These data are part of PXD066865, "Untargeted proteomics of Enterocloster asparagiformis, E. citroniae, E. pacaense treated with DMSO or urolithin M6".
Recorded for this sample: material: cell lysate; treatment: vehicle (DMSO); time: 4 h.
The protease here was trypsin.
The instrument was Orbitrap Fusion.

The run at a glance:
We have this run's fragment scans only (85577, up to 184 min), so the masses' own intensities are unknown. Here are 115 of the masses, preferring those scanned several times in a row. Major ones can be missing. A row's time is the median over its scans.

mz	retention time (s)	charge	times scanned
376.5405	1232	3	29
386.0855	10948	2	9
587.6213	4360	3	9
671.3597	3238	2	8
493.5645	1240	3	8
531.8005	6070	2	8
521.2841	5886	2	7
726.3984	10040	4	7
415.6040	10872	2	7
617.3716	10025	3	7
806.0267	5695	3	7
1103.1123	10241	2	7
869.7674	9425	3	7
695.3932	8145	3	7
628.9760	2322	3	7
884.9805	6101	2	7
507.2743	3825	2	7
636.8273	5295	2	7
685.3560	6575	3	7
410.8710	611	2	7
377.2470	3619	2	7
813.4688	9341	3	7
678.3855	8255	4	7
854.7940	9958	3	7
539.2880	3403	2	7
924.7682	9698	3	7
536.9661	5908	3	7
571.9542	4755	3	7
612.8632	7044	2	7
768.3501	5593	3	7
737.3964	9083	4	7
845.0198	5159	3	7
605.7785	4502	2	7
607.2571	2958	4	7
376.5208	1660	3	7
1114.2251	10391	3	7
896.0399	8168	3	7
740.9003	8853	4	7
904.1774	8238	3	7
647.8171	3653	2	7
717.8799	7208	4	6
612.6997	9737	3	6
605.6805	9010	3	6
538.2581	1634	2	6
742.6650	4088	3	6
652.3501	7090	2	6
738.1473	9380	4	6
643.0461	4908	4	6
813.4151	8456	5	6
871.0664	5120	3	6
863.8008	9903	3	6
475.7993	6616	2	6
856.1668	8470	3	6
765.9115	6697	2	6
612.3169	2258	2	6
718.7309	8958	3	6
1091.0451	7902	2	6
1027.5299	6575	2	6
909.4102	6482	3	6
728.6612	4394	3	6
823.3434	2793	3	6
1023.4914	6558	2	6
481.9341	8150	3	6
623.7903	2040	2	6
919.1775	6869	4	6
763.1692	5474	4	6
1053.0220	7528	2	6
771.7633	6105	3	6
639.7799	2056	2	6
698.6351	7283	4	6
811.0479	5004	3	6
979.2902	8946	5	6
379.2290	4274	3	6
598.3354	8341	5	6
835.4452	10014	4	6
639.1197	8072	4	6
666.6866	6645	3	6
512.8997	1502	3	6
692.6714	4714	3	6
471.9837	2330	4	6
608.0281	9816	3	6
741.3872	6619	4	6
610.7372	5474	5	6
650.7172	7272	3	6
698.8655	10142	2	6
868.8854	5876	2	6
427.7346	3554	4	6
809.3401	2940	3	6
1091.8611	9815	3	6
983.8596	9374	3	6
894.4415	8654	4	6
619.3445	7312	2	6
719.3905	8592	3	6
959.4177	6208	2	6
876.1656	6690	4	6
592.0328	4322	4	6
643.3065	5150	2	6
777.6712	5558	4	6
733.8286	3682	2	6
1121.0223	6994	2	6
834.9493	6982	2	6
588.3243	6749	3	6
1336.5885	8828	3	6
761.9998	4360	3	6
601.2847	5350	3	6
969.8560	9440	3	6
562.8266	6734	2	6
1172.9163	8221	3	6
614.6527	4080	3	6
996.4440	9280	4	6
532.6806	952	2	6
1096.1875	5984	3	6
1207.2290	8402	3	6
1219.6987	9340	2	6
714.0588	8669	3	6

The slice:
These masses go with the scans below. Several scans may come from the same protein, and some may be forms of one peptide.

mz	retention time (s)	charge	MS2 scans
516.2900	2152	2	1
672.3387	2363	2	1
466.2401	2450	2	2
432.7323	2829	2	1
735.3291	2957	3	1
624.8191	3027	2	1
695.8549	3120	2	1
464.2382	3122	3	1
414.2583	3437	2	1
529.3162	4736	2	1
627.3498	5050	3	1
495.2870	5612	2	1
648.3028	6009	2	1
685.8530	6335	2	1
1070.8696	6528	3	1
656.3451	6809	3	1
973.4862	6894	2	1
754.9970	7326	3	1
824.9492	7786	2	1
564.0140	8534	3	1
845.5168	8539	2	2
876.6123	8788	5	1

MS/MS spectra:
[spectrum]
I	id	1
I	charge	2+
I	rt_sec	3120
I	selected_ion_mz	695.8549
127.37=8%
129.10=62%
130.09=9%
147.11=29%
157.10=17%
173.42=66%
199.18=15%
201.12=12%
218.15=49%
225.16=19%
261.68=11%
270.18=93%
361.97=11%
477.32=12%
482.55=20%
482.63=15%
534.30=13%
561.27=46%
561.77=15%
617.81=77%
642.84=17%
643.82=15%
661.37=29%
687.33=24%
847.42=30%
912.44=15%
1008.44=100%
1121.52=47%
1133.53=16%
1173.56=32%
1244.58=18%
What each peak is: 129.10 (a2), 130.09 (y1-NH3), 147.11 (y1), 157.10 (b2), 201.12 (y2-NH3), 218.15 (y2), 270.18 (b3), 561.27 (y9²⁺), 617.81 (y10²⁺), 847.42 (y7), 1008.44 (y8), 1121.52 (y9), 1173.56 (b10), 1244.58 (b11)
Putative peptide: GVLIC[+58.0055]NTREEAK (0.90)

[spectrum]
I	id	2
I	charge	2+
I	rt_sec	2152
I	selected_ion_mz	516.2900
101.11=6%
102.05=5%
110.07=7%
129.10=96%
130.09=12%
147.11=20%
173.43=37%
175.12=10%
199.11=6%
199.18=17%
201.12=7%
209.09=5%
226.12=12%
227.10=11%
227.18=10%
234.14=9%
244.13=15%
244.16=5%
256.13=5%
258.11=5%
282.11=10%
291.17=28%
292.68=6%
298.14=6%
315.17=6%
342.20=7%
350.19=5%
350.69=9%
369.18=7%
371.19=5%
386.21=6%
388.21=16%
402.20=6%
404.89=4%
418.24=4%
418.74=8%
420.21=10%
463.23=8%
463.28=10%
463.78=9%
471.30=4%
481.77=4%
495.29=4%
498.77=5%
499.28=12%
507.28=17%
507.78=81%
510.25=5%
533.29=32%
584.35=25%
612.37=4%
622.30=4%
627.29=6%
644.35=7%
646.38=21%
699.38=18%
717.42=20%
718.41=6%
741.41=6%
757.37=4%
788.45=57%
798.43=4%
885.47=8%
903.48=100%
What each peak is: 101.11 (a1), 102.05 (immonium E), 129.10 (y1-H2O), 130.09 (y1-NH3), 147.11 (y1), 199.18 (internal IL-CO), 226.12 (b2-H2O), 227.10 (b2-NH3), 227.18 (internal IL), 234.14 (y2), 244.13 (b2), 258.11 (internal DAA), 291.17 (y3), 298.14 (b3-NH3), 315.17 (b3), 350.69 (y7-NH3²⁺), 369.18 (b4-NH3), 371.19 (internal DAAI), 386.21 (b4), 402.20 (y4-H2O), 420.21 (y4), 499.28 (b5), 507.28 (precursor-H2O²⁺), 507.78 (precursor-NH3²⁺), 533.29 (y5), 612.37 (b6), 646.38 (y6), 717.42 (y7), 741.41 (b7), 788.45 (y8), 798.43 (b8), 885.47 (b9), 903.48 (y9)
Putative peptide: KDAAILEGSK (0.99)

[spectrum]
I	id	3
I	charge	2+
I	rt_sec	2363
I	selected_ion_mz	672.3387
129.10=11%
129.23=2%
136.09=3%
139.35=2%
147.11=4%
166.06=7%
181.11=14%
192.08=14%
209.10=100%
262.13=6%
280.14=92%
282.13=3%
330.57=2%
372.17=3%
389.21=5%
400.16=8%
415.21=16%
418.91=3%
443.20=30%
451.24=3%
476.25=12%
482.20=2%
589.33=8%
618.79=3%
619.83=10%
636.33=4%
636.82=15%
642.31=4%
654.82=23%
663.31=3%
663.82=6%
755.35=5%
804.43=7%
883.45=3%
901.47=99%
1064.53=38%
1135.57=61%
What each peak is: 129.10 (y1-H2O), 147.11 (y1), 181.11 (a2), 209.10 (b2), 262.13 (b3-H2O), 280.14 (b3), 372.17 (internal HAY), 389.21 (y4), 415.21 (a4), 443.20 (b4), 451.24 (y9²⁺), 476.25 (y5), 589.33 (y6), 636.82 (y12²⁺), 663.82 (precursor-NH3²⁺), 755.35 (b7), 804.43 (y8), 901.47 (y9), 1064.53 (y10), 1135.57 (y11)
Putative peptide: AHAYPSQLSGGQK (0.99)

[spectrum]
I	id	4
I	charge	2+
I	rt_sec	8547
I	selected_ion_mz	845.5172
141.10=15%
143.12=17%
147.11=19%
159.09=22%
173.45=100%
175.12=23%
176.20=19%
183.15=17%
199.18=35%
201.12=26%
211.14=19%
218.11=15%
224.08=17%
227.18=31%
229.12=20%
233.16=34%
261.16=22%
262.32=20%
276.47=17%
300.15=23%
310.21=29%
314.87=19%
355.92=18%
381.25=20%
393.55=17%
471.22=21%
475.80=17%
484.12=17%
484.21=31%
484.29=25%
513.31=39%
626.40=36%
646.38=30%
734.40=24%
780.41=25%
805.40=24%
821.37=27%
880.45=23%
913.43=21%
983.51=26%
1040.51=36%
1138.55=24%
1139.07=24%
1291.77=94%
What each peak is: 175.12 (y1), 199.18 (a2), 227.18 (b2), 310.21 (b3-H2O), 381.25 (b4-H2O), 513.31 (y5), 626.40 (y6), 646.38 (y12²⁺), 1291.77 (y12)
Putative peptide: LITAPLDNLILPGIAR (0.90)

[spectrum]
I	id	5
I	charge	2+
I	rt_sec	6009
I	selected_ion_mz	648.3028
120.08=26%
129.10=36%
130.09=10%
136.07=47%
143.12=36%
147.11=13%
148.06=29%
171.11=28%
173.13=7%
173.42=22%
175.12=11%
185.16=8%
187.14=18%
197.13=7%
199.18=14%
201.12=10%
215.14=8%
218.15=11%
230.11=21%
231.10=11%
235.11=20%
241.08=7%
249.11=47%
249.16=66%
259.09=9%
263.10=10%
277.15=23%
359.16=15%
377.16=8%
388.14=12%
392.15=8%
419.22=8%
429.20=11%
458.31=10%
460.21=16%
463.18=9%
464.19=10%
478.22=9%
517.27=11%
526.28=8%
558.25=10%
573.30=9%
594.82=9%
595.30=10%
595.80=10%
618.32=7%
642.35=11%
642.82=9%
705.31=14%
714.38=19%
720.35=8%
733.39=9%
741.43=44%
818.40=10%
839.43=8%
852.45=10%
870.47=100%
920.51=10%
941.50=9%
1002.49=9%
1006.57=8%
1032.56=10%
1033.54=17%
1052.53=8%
What each peak is: 120.08 (immonium F), 143.12 (a2), 148.06 (y1), 171.11 (b2), 231.10 (y2-H2O), 249.11 (y2), 359.16 (y3-H2O), 377.16 (y3), 388.14 (internal EEE), 429.20 (b4), 460.21 (y4-H2O), 478.22 (y4), 558.25 (b5), 573.30 (y5-H2O), 705.31 (b6), 720.35 (y6-H2O), 818.40 (b7)
Putative peptide: AVEEEFLTQTE (0.99)

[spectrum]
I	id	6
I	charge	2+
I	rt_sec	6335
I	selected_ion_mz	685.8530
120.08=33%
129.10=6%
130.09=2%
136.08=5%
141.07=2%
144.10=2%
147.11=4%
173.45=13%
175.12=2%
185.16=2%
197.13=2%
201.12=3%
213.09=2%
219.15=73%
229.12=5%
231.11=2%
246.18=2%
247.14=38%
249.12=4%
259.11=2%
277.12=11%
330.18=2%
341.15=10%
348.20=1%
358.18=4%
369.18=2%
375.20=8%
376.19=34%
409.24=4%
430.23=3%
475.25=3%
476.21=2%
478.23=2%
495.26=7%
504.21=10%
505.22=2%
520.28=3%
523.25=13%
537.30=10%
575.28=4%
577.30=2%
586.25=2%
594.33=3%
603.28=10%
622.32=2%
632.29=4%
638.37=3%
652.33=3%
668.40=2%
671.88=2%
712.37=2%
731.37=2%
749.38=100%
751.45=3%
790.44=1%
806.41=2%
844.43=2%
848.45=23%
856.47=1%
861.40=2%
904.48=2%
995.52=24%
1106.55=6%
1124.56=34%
What each peak is: 120.08 (immonium F), 129.10 (y1-H2O), 130.09 (y1-NH3), 136.08 (immonium Y), 147.11 (y1), 197.13 (internal VP), 201.12 (internal VE-CO), 213.09 (internal PD), 219.15 (a2), 229.12 (internal VE), 246.18 (y2), 247.14 (b2), 249.12 (internal EF-CO), 259.11 (internal EF-H2O), 277.12 (internal EF), 341.15 (internal PDQ), 348.20 (a3), 358.18 (b3-H2O), 375.20 (y6²⁺), 376.19 (b3), 409.24 (y3), 475.25 (internal VEFV), 495.26 (a4), 504.21 (internal PDQY), 520.28 (y4-NH3), 523.25 (b4), 537.30 (y4), 594.33 (a5), 603.28 (internal PDQYV), 622.32 (b5), 652.33 (y5), 731.37 (y6-H2O), 749.38 (y6), 848.45 (y7), 995.52 (y8), 1106.55 (y9-H2O), 1124.56 (y9)
Putative peptide: FVEFVPDQYVK (0.99)

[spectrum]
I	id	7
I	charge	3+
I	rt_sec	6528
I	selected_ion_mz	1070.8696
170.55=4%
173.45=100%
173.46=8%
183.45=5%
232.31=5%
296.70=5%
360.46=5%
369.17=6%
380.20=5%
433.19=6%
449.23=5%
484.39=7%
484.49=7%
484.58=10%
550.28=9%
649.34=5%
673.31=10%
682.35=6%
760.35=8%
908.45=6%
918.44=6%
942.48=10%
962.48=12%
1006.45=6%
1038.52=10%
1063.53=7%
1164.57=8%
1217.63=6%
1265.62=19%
What each peak is: 380.20 (y7-H2O²⁺), 449.23 (y4), 550.28 (y5), 673.31 (b8-H2O), 760.35 (b9-H2O), 962.48 (y9), 1063.53 (y10), 1164.57 (y11), 1265.62 (y12)
Putative peptide: TTGATTSASPAGSTIGVAVDTVTTTGQQVTTNSK (0.60)

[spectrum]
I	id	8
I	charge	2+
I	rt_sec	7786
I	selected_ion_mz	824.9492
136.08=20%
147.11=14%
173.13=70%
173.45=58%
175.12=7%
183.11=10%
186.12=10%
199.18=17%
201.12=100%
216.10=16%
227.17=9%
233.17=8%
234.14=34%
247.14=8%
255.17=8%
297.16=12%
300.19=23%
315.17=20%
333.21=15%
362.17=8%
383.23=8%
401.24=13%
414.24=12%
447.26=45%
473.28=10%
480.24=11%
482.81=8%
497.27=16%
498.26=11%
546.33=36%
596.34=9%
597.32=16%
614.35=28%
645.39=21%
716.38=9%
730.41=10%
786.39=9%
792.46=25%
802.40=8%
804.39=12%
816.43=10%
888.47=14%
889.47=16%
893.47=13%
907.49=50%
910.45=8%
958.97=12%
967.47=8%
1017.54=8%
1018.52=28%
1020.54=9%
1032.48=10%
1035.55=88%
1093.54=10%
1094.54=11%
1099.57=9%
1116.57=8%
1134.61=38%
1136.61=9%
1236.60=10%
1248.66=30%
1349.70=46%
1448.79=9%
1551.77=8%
What each peak is: 147.11 (y1), 173.13 (a2), 183.11 (b2-H2O), 201.12 (b2), 216.10 (internal TN), 234.14 (y2), 247.14 (internal FV), 297.16 (internal VTN-H2O), 300.19 (b3), 315.17 (internal VTN), 333.21 (y3), 383.23 (b4-H2O), 401.24 (b4), 414.24 (internal VTNV), 447.26 (y4), 497.27 (b5-H2O), 498.26 (b5-NH3), 546.33 (y5), 596.34 (b6-H2O), 597.32 (b6-NH3), 614.35 (b6), 645.39 (y6), 716.38 (y13-NH3²⁺), 792.46 (y7), 816.43 (precursor-NH3²⁺), 889.47 (y8-H2O), 907.49 (y8), 1017.54 (y9-H2O), 1018.52 (y9-NH3), 1035.55 (y9), 1134.61 (y10), 1248.66 (y11), 1349.70 (y12), 1448.79 (y13)
Putative peptide: SIVTNVQDFVVNVSK (0.99)

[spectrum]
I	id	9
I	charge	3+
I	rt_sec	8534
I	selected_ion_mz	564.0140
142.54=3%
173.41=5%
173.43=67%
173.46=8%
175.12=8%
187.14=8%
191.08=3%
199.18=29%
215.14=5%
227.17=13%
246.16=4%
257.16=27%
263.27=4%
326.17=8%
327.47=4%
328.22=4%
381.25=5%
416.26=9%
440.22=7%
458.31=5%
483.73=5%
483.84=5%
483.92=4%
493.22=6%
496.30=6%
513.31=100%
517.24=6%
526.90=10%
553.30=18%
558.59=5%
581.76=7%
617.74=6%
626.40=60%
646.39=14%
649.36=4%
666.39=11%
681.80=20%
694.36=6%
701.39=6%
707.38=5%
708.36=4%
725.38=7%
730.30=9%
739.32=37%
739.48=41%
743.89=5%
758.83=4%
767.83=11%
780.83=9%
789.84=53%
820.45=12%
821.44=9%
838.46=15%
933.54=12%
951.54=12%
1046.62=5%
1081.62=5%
Same neutral mass as scan 4, at another charge and at about the same time. Recurring here: scan 4's b2, y1, y5, y6 and y12²⁺.
What each peak is: 175.12 (y1), 187.14 (internal IT-CO), 199.18 (a2), 215.14 (internal IT), 227.17 (b2), 246.16 (y2), 257.16 (y5²⁺), 326.17 (internal PLD), 328.22 (b3), 381.25 (b4-H2O), 416.26 (y4), 440.22 (internal PLDN), 513.31 (y5), 553.30 (internal PLDNL), 626.40 (y6), 646.39 (y12²⁺), 666.39 (internal PLDNLI), 739.48 (y7), 820.45 (b8-H2O), 821.44 (b8-NH3), 838.46 (b8), 933.54 (b9-H2O), 951.54 (b9), 1046.62 (b10-H2O)
Putative peptide: LITAPLDNLILPGIAR (0.99)

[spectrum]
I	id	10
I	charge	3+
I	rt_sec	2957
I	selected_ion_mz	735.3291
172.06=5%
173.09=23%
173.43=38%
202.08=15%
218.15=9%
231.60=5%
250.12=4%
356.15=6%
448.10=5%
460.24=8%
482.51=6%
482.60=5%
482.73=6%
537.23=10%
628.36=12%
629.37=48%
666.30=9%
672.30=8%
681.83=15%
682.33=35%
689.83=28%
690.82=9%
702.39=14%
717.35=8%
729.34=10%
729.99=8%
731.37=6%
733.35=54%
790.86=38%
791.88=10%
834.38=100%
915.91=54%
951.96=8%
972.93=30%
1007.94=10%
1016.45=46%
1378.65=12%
What each peak is: 173.09 (b2), 202.08 (internal SN), 218.15 (y2), 356.15 (b4-H2O), 537.23 (b5), 689.83 (y12²⁺), 702.39 (y6), 733.35 (y13²⁺), 790.86 (y14²⁺), 834.38 (y15²⁺), 915.91 (y16²⁺), 972.93 (y17²⁺), 1007.94 (y18-NH3²⁺), 1016.45 (y18²⁺), 1378.65 (y12)
Putative peptide: TASNYSDSPTYEADREQAAK (0.90)

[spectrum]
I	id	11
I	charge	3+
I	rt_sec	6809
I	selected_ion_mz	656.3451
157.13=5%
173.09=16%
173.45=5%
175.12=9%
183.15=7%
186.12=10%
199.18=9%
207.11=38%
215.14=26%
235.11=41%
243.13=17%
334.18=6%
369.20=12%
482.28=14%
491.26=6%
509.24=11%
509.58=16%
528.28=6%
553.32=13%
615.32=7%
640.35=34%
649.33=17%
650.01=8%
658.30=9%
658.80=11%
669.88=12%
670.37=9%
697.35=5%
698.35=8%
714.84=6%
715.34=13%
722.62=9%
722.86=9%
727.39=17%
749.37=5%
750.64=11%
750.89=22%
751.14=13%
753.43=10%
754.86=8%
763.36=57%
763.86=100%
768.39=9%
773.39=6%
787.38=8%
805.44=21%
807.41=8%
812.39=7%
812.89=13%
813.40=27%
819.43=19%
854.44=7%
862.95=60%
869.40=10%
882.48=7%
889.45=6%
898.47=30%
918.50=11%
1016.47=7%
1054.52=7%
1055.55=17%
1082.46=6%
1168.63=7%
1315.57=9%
What each peak is: no ion series assigned
Putative peptide: none found

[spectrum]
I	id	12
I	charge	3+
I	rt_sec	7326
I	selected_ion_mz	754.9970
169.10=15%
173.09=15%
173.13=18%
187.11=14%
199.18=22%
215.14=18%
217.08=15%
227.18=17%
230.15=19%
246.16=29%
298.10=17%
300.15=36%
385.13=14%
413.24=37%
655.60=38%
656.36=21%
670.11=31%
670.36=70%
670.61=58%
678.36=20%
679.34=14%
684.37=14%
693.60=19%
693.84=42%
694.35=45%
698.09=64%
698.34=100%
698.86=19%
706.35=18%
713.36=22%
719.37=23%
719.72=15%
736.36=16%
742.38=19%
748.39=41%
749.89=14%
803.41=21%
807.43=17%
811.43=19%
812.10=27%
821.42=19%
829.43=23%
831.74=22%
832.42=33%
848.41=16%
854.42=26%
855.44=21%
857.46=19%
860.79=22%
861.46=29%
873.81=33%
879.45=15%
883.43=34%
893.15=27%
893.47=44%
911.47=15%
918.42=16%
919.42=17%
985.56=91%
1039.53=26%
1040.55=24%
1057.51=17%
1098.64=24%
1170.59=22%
What each peak is: no ion series assigned
Putative peptide: none found

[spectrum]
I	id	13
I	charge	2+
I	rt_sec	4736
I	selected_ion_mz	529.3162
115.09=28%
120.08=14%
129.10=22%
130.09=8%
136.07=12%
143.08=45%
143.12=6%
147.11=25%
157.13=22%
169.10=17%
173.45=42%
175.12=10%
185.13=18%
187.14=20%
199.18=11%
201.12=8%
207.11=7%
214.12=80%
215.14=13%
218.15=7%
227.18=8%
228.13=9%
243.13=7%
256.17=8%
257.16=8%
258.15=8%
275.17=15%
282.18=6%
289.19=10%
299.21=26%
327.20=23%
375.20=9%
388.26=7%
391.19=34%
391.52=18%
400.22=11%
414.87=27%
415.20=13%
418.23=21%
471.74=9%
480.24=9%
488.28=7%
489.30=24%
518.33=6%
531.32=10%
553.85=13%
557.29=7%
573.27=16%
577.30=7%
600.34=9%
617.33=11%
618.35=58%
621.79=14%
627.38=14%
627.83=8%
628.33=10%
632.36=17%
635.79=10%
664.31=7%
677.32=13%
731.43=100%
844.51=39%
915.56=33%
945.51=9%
What each peak is: 115.09 (a2), 129.10 (y1-H2O), 130.09 (y1-NH3), 143.08 (b2), 147.11 (y1), 157.13 (internal AL-CO), 185.13 (internal AL), 187.14 (internal TI-CO), 199.18 (internal LL-CO), 214.12 (b3), 215.14 (internal TI), 227.18 (internal LL), 243.13 (internal LE), 256.17 (internal AAL), 257.16 (y2-H2O), 258.15 (y2-NH3), 275.17 (y2), 299.21 (a4), 327.20 (b4), 388.26 (y3), 489.30 (y4), 600.34 (y5-H2O), 618.35 (y5), 731.43 (y6), 844.51 (y7), 915.56 (y8)
Putative peptide: AAALLETIQK (0.99)

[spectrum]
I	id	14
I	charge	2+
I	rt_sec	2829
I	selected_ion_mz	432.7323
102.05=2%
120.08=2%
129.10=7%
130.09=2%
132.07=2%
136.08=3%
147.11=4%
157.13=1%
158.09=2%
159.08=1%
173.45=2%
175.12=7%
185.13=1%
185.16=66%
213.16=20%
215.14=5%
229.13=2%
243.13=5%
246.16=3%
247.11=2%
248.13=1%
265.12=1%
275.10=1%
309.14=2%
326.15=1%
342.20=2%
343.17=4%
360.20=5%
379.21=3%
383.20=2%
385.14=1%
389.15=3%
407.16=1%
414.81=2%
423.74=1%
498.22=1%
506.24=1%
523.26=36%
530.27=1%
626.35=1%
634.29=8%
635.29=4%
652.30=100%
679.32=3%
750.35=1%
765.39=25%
What each peak is: 102.05 (immonium E), 136.08 (immonium Y), 158.09 (y1-NH3), 175.12 (y1), 185.16 (a2), 213.16 (b2), 215.14 (internal LE-CO), 229.13 (y2-NH3), 243.13 (internal LE), 246.16 (y2), 342.20 (b3), 343.17 (y3-NH3), 360.20 (y3), 383.20 (y6²⁺), 389.15 (internal EYN-H2O), 407.16 (internal EYN), 506.24 (y4-NH3), 523.26 (y4), 634.29 (y5-H2O), 652.30 (y5), 765.39 (y6)
Putative peptide: VLEYNAR (0.99)

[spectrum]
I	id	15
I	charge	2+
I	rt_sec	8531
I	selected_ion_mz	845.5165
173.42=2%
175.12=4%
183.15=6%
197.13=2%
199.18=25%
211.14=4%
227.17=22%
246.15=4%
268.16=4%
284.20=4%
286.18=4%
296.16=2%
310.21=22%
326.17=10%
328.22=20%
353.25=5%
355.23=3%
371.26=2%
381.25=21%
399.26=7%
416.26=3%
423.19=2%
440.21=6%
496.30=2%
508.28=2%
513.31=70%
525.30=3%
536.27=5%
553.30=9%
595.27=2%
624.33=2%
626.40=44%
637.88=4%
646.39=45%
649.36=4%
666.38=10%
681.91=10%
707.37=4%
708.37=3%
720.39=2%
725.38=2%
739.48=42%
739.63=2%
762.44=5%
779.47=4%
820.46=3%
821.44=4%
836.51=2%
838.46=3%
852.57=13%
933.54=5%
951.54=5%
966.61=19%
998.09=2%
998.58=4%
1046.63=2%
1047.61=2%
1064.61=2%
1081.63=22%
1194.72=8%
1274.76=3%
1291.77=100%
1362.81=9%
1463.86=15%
The same precursor as scan 4 and at about the same time. Recurring here: scan 4's b2, y1, y5, y6, y12 and y12²⁺.
What each peak is: 175.12 (y1), 183.15 (internal PL-CO), 199.18 (a2), 211.14 (internal PL), 227.17 (b2), 246.15 (y2), 268.16 (internal LPG), 286.18 (internal ITA), 310.21 (b3-H2O), 326.17 (internal PLD), 328.22 (b3), 371.26 (a4), 381.25 (b4-H2O), 399.26 (b4), 416.26 (y4), 440.21 (internal PLDN), 513.31 (y5), 553.30 (internal PLDNL), 626.40 (y6), 637.88 (y12-NH3²⁺), 646.39 (y12²⁺), 666.38 (internal PLDNLI), 681.91 (y13²⁺), 739.48 (y7), 820.46 (b8-H2O), 821.44 (b8-NH3), 836.51 (precursor-H2O²⁺), 838.46 (b8), 852.57 (y8), 933.54 (b9-H2O), 966.61 (y9), 1046.63 (b10-H2O), 1047.61 (b10-NH3), 1064.61 (y10-NH3), 1081.63 (y10), 1194.72 (y11), 1274.76 (b12), 1291.77 (y12), 1362.81 (y13), 1463.86 (y14)
Putative peptide: LITAPLDNLILPGIAR (0.99)

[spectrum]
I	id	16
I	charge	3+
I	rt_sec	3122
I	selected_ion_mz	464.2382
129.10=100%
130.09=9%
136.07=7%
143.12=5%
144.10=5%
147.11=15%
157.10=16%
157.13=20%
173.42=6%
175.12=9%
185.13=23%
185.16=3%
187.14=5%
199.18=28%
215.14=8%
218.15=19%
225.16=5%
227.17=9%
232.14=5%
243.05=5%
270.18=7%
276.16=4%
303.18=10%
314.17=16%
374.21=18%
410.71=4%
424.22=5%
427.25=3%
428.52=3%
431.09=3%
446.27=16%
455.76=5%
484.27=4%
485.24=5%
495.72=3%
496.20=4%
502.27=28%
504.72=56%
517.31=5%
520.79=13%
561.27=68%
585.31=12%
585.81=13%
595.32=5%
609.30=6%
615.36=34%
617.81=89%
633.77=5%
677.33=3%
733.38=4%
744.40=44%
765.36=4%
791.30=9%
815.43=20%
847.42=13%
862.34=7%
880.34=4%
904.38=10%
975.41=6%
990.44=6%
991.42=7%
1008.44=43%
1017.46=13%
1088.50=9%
Same neutral mass as scan 1, at another charge and at about the same time. Recurring here: scan 1's b2, b3, y1, y2, y7, y8, y9²⁺ and y10²⁺.
What each peak is: 129.10 (a2), 130.09 (y1-NH3), 147.11 (y1), 157.10 (b2), 199.18 (internal LI-CO), 218.15 (y2), 227.17 (internal LI), 270.18 (b3), 424.22 (y7²⁺), 495.72 (y8-H2O²⁺), 504.72 (y8²⁺), 561.27 (y9²⁺), 609.30 (y10-NH3²⁺), 617.81 (y10²⁺), 733.38 (y6), 847.42 (y7), 991.42 (y8-NH3), 1008.44 (y8)
Putative peptide: GVLIC[+58.0055]NTREEAK (0.90)

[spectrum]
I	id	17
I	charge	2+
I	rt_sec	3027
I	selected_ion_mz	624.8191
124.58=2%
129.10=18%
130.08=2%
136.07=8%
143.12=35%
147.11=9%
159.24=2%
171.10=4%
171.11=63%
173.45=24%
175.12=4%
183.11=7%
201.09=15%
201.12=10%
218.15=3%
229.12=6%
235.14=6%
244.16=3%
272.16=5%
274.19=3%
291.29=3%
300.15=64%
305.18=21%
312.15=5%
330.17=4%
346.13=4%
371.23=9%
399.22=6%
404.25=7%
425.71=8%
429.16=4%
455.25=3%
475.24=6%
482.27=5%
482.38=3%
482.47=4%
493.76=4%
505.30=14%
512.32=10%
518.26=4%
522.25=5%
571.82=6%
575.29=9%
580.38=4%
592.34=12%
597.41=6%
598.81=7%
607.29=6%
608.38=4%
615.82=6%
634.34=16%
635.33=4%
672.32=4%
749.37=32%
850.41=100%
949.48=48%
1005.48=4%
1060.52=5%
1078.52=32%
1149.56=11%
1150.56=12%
What each peak is: 129.10 (y1-H2O), 130.08 (y1-NH3), 143.12 (a2), 147.11 (y1), 171.11 (b2), 201.09 (internal AE), 201.12 (y2-NH3), 218.15 (y2), 229.12 (internal EV), 272.16 (a3), 300.15 (b3), 305.18 (y3), 312.15 (internal EVT-H2O), 330.17 (internal EVT), 346.13 (internal TDE), 371.23 (a4), 399.22 (b4), 404.25 (y4), 425.71 (y8²⁺), 475.24 (y9²⁺), 505.30 (y5), 575.29 (y11²⁺), 634.34 (y6), 749.37 (y7), 850.41 (y8), 949.48 (y9), 1060.52 (y10-H2O), 1078.52 (y10), 1149.56 (y11), 1150.56 (y11 isotope)
Putative peptide: VAEVTDETVSAK (0.99)

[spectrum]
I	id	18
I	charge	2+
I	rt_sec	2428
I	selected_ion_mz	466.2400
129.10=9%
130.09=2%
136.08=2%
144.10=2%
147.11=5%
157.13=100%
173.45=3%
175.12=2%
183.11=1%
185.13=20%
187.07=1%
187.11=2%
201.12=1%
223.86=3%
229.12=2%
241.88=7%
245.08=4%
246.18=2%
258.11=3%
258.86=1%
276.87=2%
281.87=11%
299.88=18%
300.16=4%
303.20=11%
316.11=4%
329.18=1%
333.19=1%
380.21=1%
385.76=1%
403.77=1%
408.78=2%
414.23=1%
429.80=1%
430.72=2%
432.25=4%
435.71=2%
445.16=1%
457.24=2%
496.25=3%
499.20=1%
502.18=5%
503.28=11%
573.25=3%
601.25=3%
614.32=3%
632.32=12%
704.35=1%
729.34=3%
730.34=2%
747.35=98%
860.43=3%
What each peak is: 129.10 (y1-H2O), 130.09 (y1-NH3), 147.11 (y1), 157.13 (a2), 185.13 (b2), 187.07 (internal EG), 201.12 (internal ID-CO), 229.12 (internal ID), 245.08 (internal DE), 246.18 (y2), 258.11 (internal AEG), 300.16 (b3), 303.20 (y3), 316.11 (internal DEA), 414.23 (y4-H2O), 430.72 (y8²⁺), 432.25 (y4), 445.16 (internal DEAE), 503.28 (y5), 614.32 (y6-H2O), 632.32 (y6), 729.34 (y7-H2O), 747.35 (y7), 860.43 (y8)
Putative peptide: AIDEAEGVK (0.99)

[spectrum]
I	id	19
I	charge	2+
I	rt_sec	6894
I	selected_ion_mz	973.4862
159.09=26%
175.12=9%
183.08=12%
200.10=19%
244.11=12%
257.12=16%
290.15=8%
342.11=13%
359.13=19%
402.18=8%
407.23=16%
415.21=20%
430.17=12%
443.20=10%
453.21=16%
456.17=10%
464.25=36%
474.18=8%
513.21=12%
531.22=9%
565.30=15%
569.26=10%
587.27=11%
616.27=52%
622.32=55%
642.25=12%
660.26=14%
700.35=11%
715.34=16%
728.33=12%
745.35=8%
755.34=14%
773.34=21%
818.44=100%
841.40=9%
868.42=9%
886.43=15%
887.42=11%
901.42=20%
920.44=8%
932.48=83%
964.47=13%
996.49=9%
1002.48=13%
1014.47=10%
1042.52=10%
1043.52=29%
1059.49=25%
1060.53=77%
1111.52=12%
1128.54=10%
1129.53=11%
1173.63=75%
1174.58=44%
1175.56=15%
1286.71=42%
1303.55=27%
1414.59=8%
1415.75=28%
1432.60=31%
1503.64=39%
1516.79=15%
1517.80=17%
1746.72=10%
What each peak is: 159.09 (immonium W), 244.11 (b2), 359.13 (b3), 402.18 (a4), 407.23 (y3), 430.17 (b4), 464.25 (y4), 513.21 (b5-H2O), 531.22 (b5), 565.30 (y5), 622.32 (y6), 642.25 (b6-H2O), 660.26 (b6), 755.34 (b7-H2O), 773.34 (b7), 818.44 (y8), 868.42 (b8-H2O), 886.43 (b8), 932.48 (y9), 964.47 (precursor-H2O²⁺), 996.49 (b9-H2O), 1043.52 (y10-NH3), 1060.53 (y10), 1128.54 (b10), 1173.63 (y11), 1286.71 (y12), 1415.75 (y13), 1516.79 (y14), 1517.80 (y14 isotope)
Putative peptide: WGDATELLQNPVGTGPYK (0.98)

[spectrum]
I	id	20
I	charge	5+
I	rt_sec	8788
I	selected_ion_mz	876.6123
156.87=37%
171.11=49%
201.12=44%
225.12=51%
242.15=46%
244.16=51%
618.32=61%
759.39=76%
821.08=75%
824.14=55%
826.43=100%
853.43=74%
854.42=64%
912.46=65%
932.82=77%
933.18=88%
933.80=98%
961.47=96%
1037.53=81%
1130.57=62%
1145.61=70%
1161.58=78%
What each peak is: no ion series assigned
Putative peptide: unknown

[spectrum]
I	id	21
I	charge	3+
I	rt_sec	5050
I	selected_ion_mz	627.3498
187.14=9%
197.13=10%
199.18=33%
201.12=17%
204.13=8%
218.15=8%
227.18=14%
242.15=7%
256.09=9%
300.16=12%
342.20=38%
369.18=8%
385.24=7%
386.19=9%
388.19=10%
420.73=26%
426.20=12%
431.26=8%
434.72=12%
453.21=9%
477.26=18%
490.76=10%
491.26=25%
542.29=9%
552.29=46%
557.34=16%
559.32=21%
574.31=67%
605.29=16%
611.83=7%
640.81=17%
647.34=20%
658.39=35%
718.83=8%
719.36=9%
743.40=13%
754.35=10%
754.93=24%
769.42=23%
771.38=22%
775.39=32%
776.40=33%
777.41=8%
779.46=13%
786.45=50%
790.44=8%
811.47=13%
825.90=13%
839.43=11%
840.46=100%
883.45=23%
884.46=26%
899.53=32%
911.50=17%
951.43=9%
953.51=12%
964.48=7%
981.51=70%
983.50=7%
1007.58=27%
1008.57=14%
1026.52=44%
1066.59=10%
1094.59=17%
What each peak is: 204.13 (y2), 386.19 (b7²⁺), 426.20 (b8-NH3²⁺), 431.26 (y4), 434.72 (b8²⁺), 491.26 (b9²⁺), 542.29 (y5-NH3), 559.32 (y5), 611.83 (b11²⁺), 658.39 (y6), 754.35 (b7-NH3), 754.93 (y13²⁺), 769.42 (y7-NH3), 771.38 (b7), 786.45 (y7), 811.47 (y14²⁺), 899.53 (y8), 953.51 (a9), 964.48 (b9-NH3), 981.51 (b9), 1066.59 (a10), 1094.59 (b10)
Putative peptide: SGNLNREPLIQVQNLGK (0.99)
Likely interfering peptide: LLDAPADTPALR (2+), giving 227.18 (b2), 342.20 (b3), 557.34 (y5), 840.46 (y8), 911.50 (y9), 1026.52 (y10)

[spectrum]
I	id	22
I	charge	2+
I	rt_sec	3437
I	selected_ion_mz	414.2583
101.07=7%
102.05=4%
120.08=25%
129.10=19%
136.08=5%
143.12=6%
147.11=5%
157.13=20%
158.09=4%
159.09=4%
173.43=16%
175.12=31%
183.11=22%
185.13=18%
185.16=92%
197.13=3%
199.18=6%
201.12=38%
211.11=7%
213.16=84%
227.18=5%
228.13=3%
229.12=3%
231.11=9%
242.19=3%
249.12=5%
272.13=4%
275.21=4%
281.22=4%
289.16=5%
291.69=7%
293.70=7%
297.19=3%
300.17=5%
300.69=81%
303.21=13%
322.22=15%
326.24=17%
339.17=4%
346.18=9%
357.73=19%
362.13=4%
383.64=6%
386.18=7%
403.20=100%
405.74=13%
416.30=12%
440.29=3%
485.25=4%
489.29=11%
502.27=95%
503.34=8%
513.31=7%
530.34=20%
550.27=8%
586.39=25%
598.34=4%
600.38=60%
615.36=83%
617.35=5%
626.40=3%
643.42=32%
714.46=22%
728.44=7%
What each peak is: 158.09 (y1-NH3), 175.12 (y1), 185.16 (a2), 199.18 (internal LI-CO), 213.16 (b2), 227.18 (internal LI), 272.13 (y3-NH3), 289.16 (y3), 326.24 (b3), 346.18 (y4), 386.18 (y5-NH3), 403.20 (y5), 405.74 (precursor-NH3²⁺), 485.25 (y6-NH3), 502.27 (y6), 615.36 (y7), 728.44 (y8)
Putative peptide: VLIVGGGGR (0.99)

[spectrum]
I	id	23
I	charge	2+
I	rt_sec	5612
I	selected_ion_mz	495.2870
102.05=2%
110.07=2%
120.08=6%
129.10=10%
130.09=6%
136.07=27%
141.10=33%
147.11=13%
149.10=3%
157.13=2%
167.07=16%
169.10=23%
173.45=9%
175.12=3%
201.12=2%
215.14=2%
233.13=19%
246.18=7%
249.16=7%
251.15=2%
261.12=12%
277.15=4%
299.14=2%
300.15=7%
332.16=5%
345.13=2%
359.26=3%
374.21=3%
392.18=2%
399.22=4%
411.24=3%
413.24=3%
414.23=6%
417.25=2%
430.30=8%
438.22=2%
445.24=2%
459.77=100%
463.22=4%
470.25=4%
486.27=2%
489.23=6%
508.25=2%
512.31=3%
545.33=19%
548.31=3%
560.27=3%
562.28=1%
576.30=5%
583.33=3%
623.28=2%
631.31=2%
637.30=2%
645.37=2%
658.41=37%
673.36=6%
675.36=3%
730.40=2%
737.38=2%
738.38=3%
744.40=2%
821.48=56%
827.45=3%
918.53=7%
What each peak is: 129.10 (y1-H2O), 130.09 (y1-NH3), 136.07 (immonium Y), 141.10 (a2), 147.11 (y1), 169.10 (b2), 233.13 (internal PY-CO), 246.18 (y2), 249.16 (internal YL-CO), 261.12 (internal PY), 277.15 (internal YL), 300.15 (internal LDA), 332.16 (b3), 359.26 (y3), 374.21 (internal PYL), 392.18 (internal YLD), 399.22 (internal DALV), 411.24 (y7²⁺), 413.24 (internal LDAL), 417.25 (a4), 430.30 (y4), 445.24 (b4), 459.77 (y8²⁺), 463.22 (internal YLDA), 489.23 (internal PYLD), 545.33 (y5), 560.27 (b5), 631.31 (b6), 658.41 (y6), 673.36 (internal PYLDAL), 744.40 (b7), 821.48 (y7), 918.53 (y8)
Putative peptide: APYLDALVK (0.99)

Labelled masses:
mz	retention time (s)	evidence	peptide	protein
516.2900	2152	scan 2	KDAAILEGSK	purD
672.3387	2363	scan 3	AHAYPSQLSGGQK	ATP-binding cassette domain-containing protein (A0A3E2VPQ7)
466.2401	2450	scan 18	AIDEAEGVK	purD
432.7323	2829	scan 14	VLEYNAR	purD
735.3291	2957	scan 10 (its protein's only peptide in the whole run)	TASNYSDSPTYEADREQAAK	Polysaccharide deacetylase (C0D3H9) (rests on one peptide)
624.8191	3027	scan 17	VAEVTDETVSAK	ABC transporter substrate-binding protein (A0AA41FEZ2)
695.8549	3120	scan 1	GVLIC[+58.0055]NTREEAK	purD
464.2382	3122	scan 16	GVLIC[+58.0055]NTREEAK	purD
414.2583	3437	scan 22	VLIVGGGGR	purD
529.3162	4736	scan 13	AAALLETIQK	dat
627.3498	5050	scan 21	SGNLNREPLIQVQNLGK	ATP-binding cassette domain-containing protein (A0A3E2VPQ7)
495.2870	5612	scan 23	APYLDALVK	ABC transporter substrate-binding protein (A0AA41FEZ2)
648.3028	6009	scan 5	AVEEEFLTQTE	dat
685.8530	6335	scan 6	FVEFVPDQYVK	ABC transporter substrate-binding protein (A0AA41FEZ2)
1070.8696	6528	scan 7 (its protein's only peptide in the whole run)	TTGATTSASPAGSTIGVAVDTVTTTGQQVTTNSK (uncertain)	Uncharacterized protein (A0A3E2VJ06), if the peptide is right (rests on one peptide)
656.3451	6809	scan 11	unknown	-
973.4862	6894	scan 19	WGDATELLQNPVGTGPYK	ABC transporter substrate-binding protein (A0AA41FEZ2)
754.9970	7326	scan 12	unknown	-
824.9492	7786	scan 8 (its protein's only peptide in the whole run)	SIVTNVQDFVVNVSK	Putative TIGR00300 family protein (C0CVU4) (rests on one peptide)
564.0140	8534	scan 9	LITAPLDNLILPGIAR	dat
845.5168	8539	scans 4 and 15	LITAPLDNLILPGIAR	dat
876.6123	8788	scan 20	unknown	-

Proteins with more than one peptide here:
- Scans 1, 2, 14, 16, 18 and 22: 5 peptides of Phosphoribosylamine--glycine ligase (purD, A0ABV1D5A1, Enterocloster hominis). These scans cover residues 3-11, 94-103, 152-163, 281-287 and 420-428 of its 428 residues.
- Scans 3 and 21: 2 peptides of ATP-binding cassette domain-containing protein (ABID13_003436, A0A3E2VPQ7, Enterocloster citroniae). These scans cover residues 2-18 and 139-151 of its 249 residues.
- Scans 4, 5, 9, 13 and 15: 3 peptides of D-amino-acid transaminase (dat, C0D5Y2, [Clostridium] asparagiforme). These scans cover residues 190-205 and 259-279 of its 279 residues.
- Scans 6, 17, 19 and 23: 4 peptides of ABC transporter substrate-binding protein (GPL26_10795, A0AA41FEZ2, Enterocloster citroniae). These scans cover residues 54-65, 202-210 and 230-258 of its 568 residues.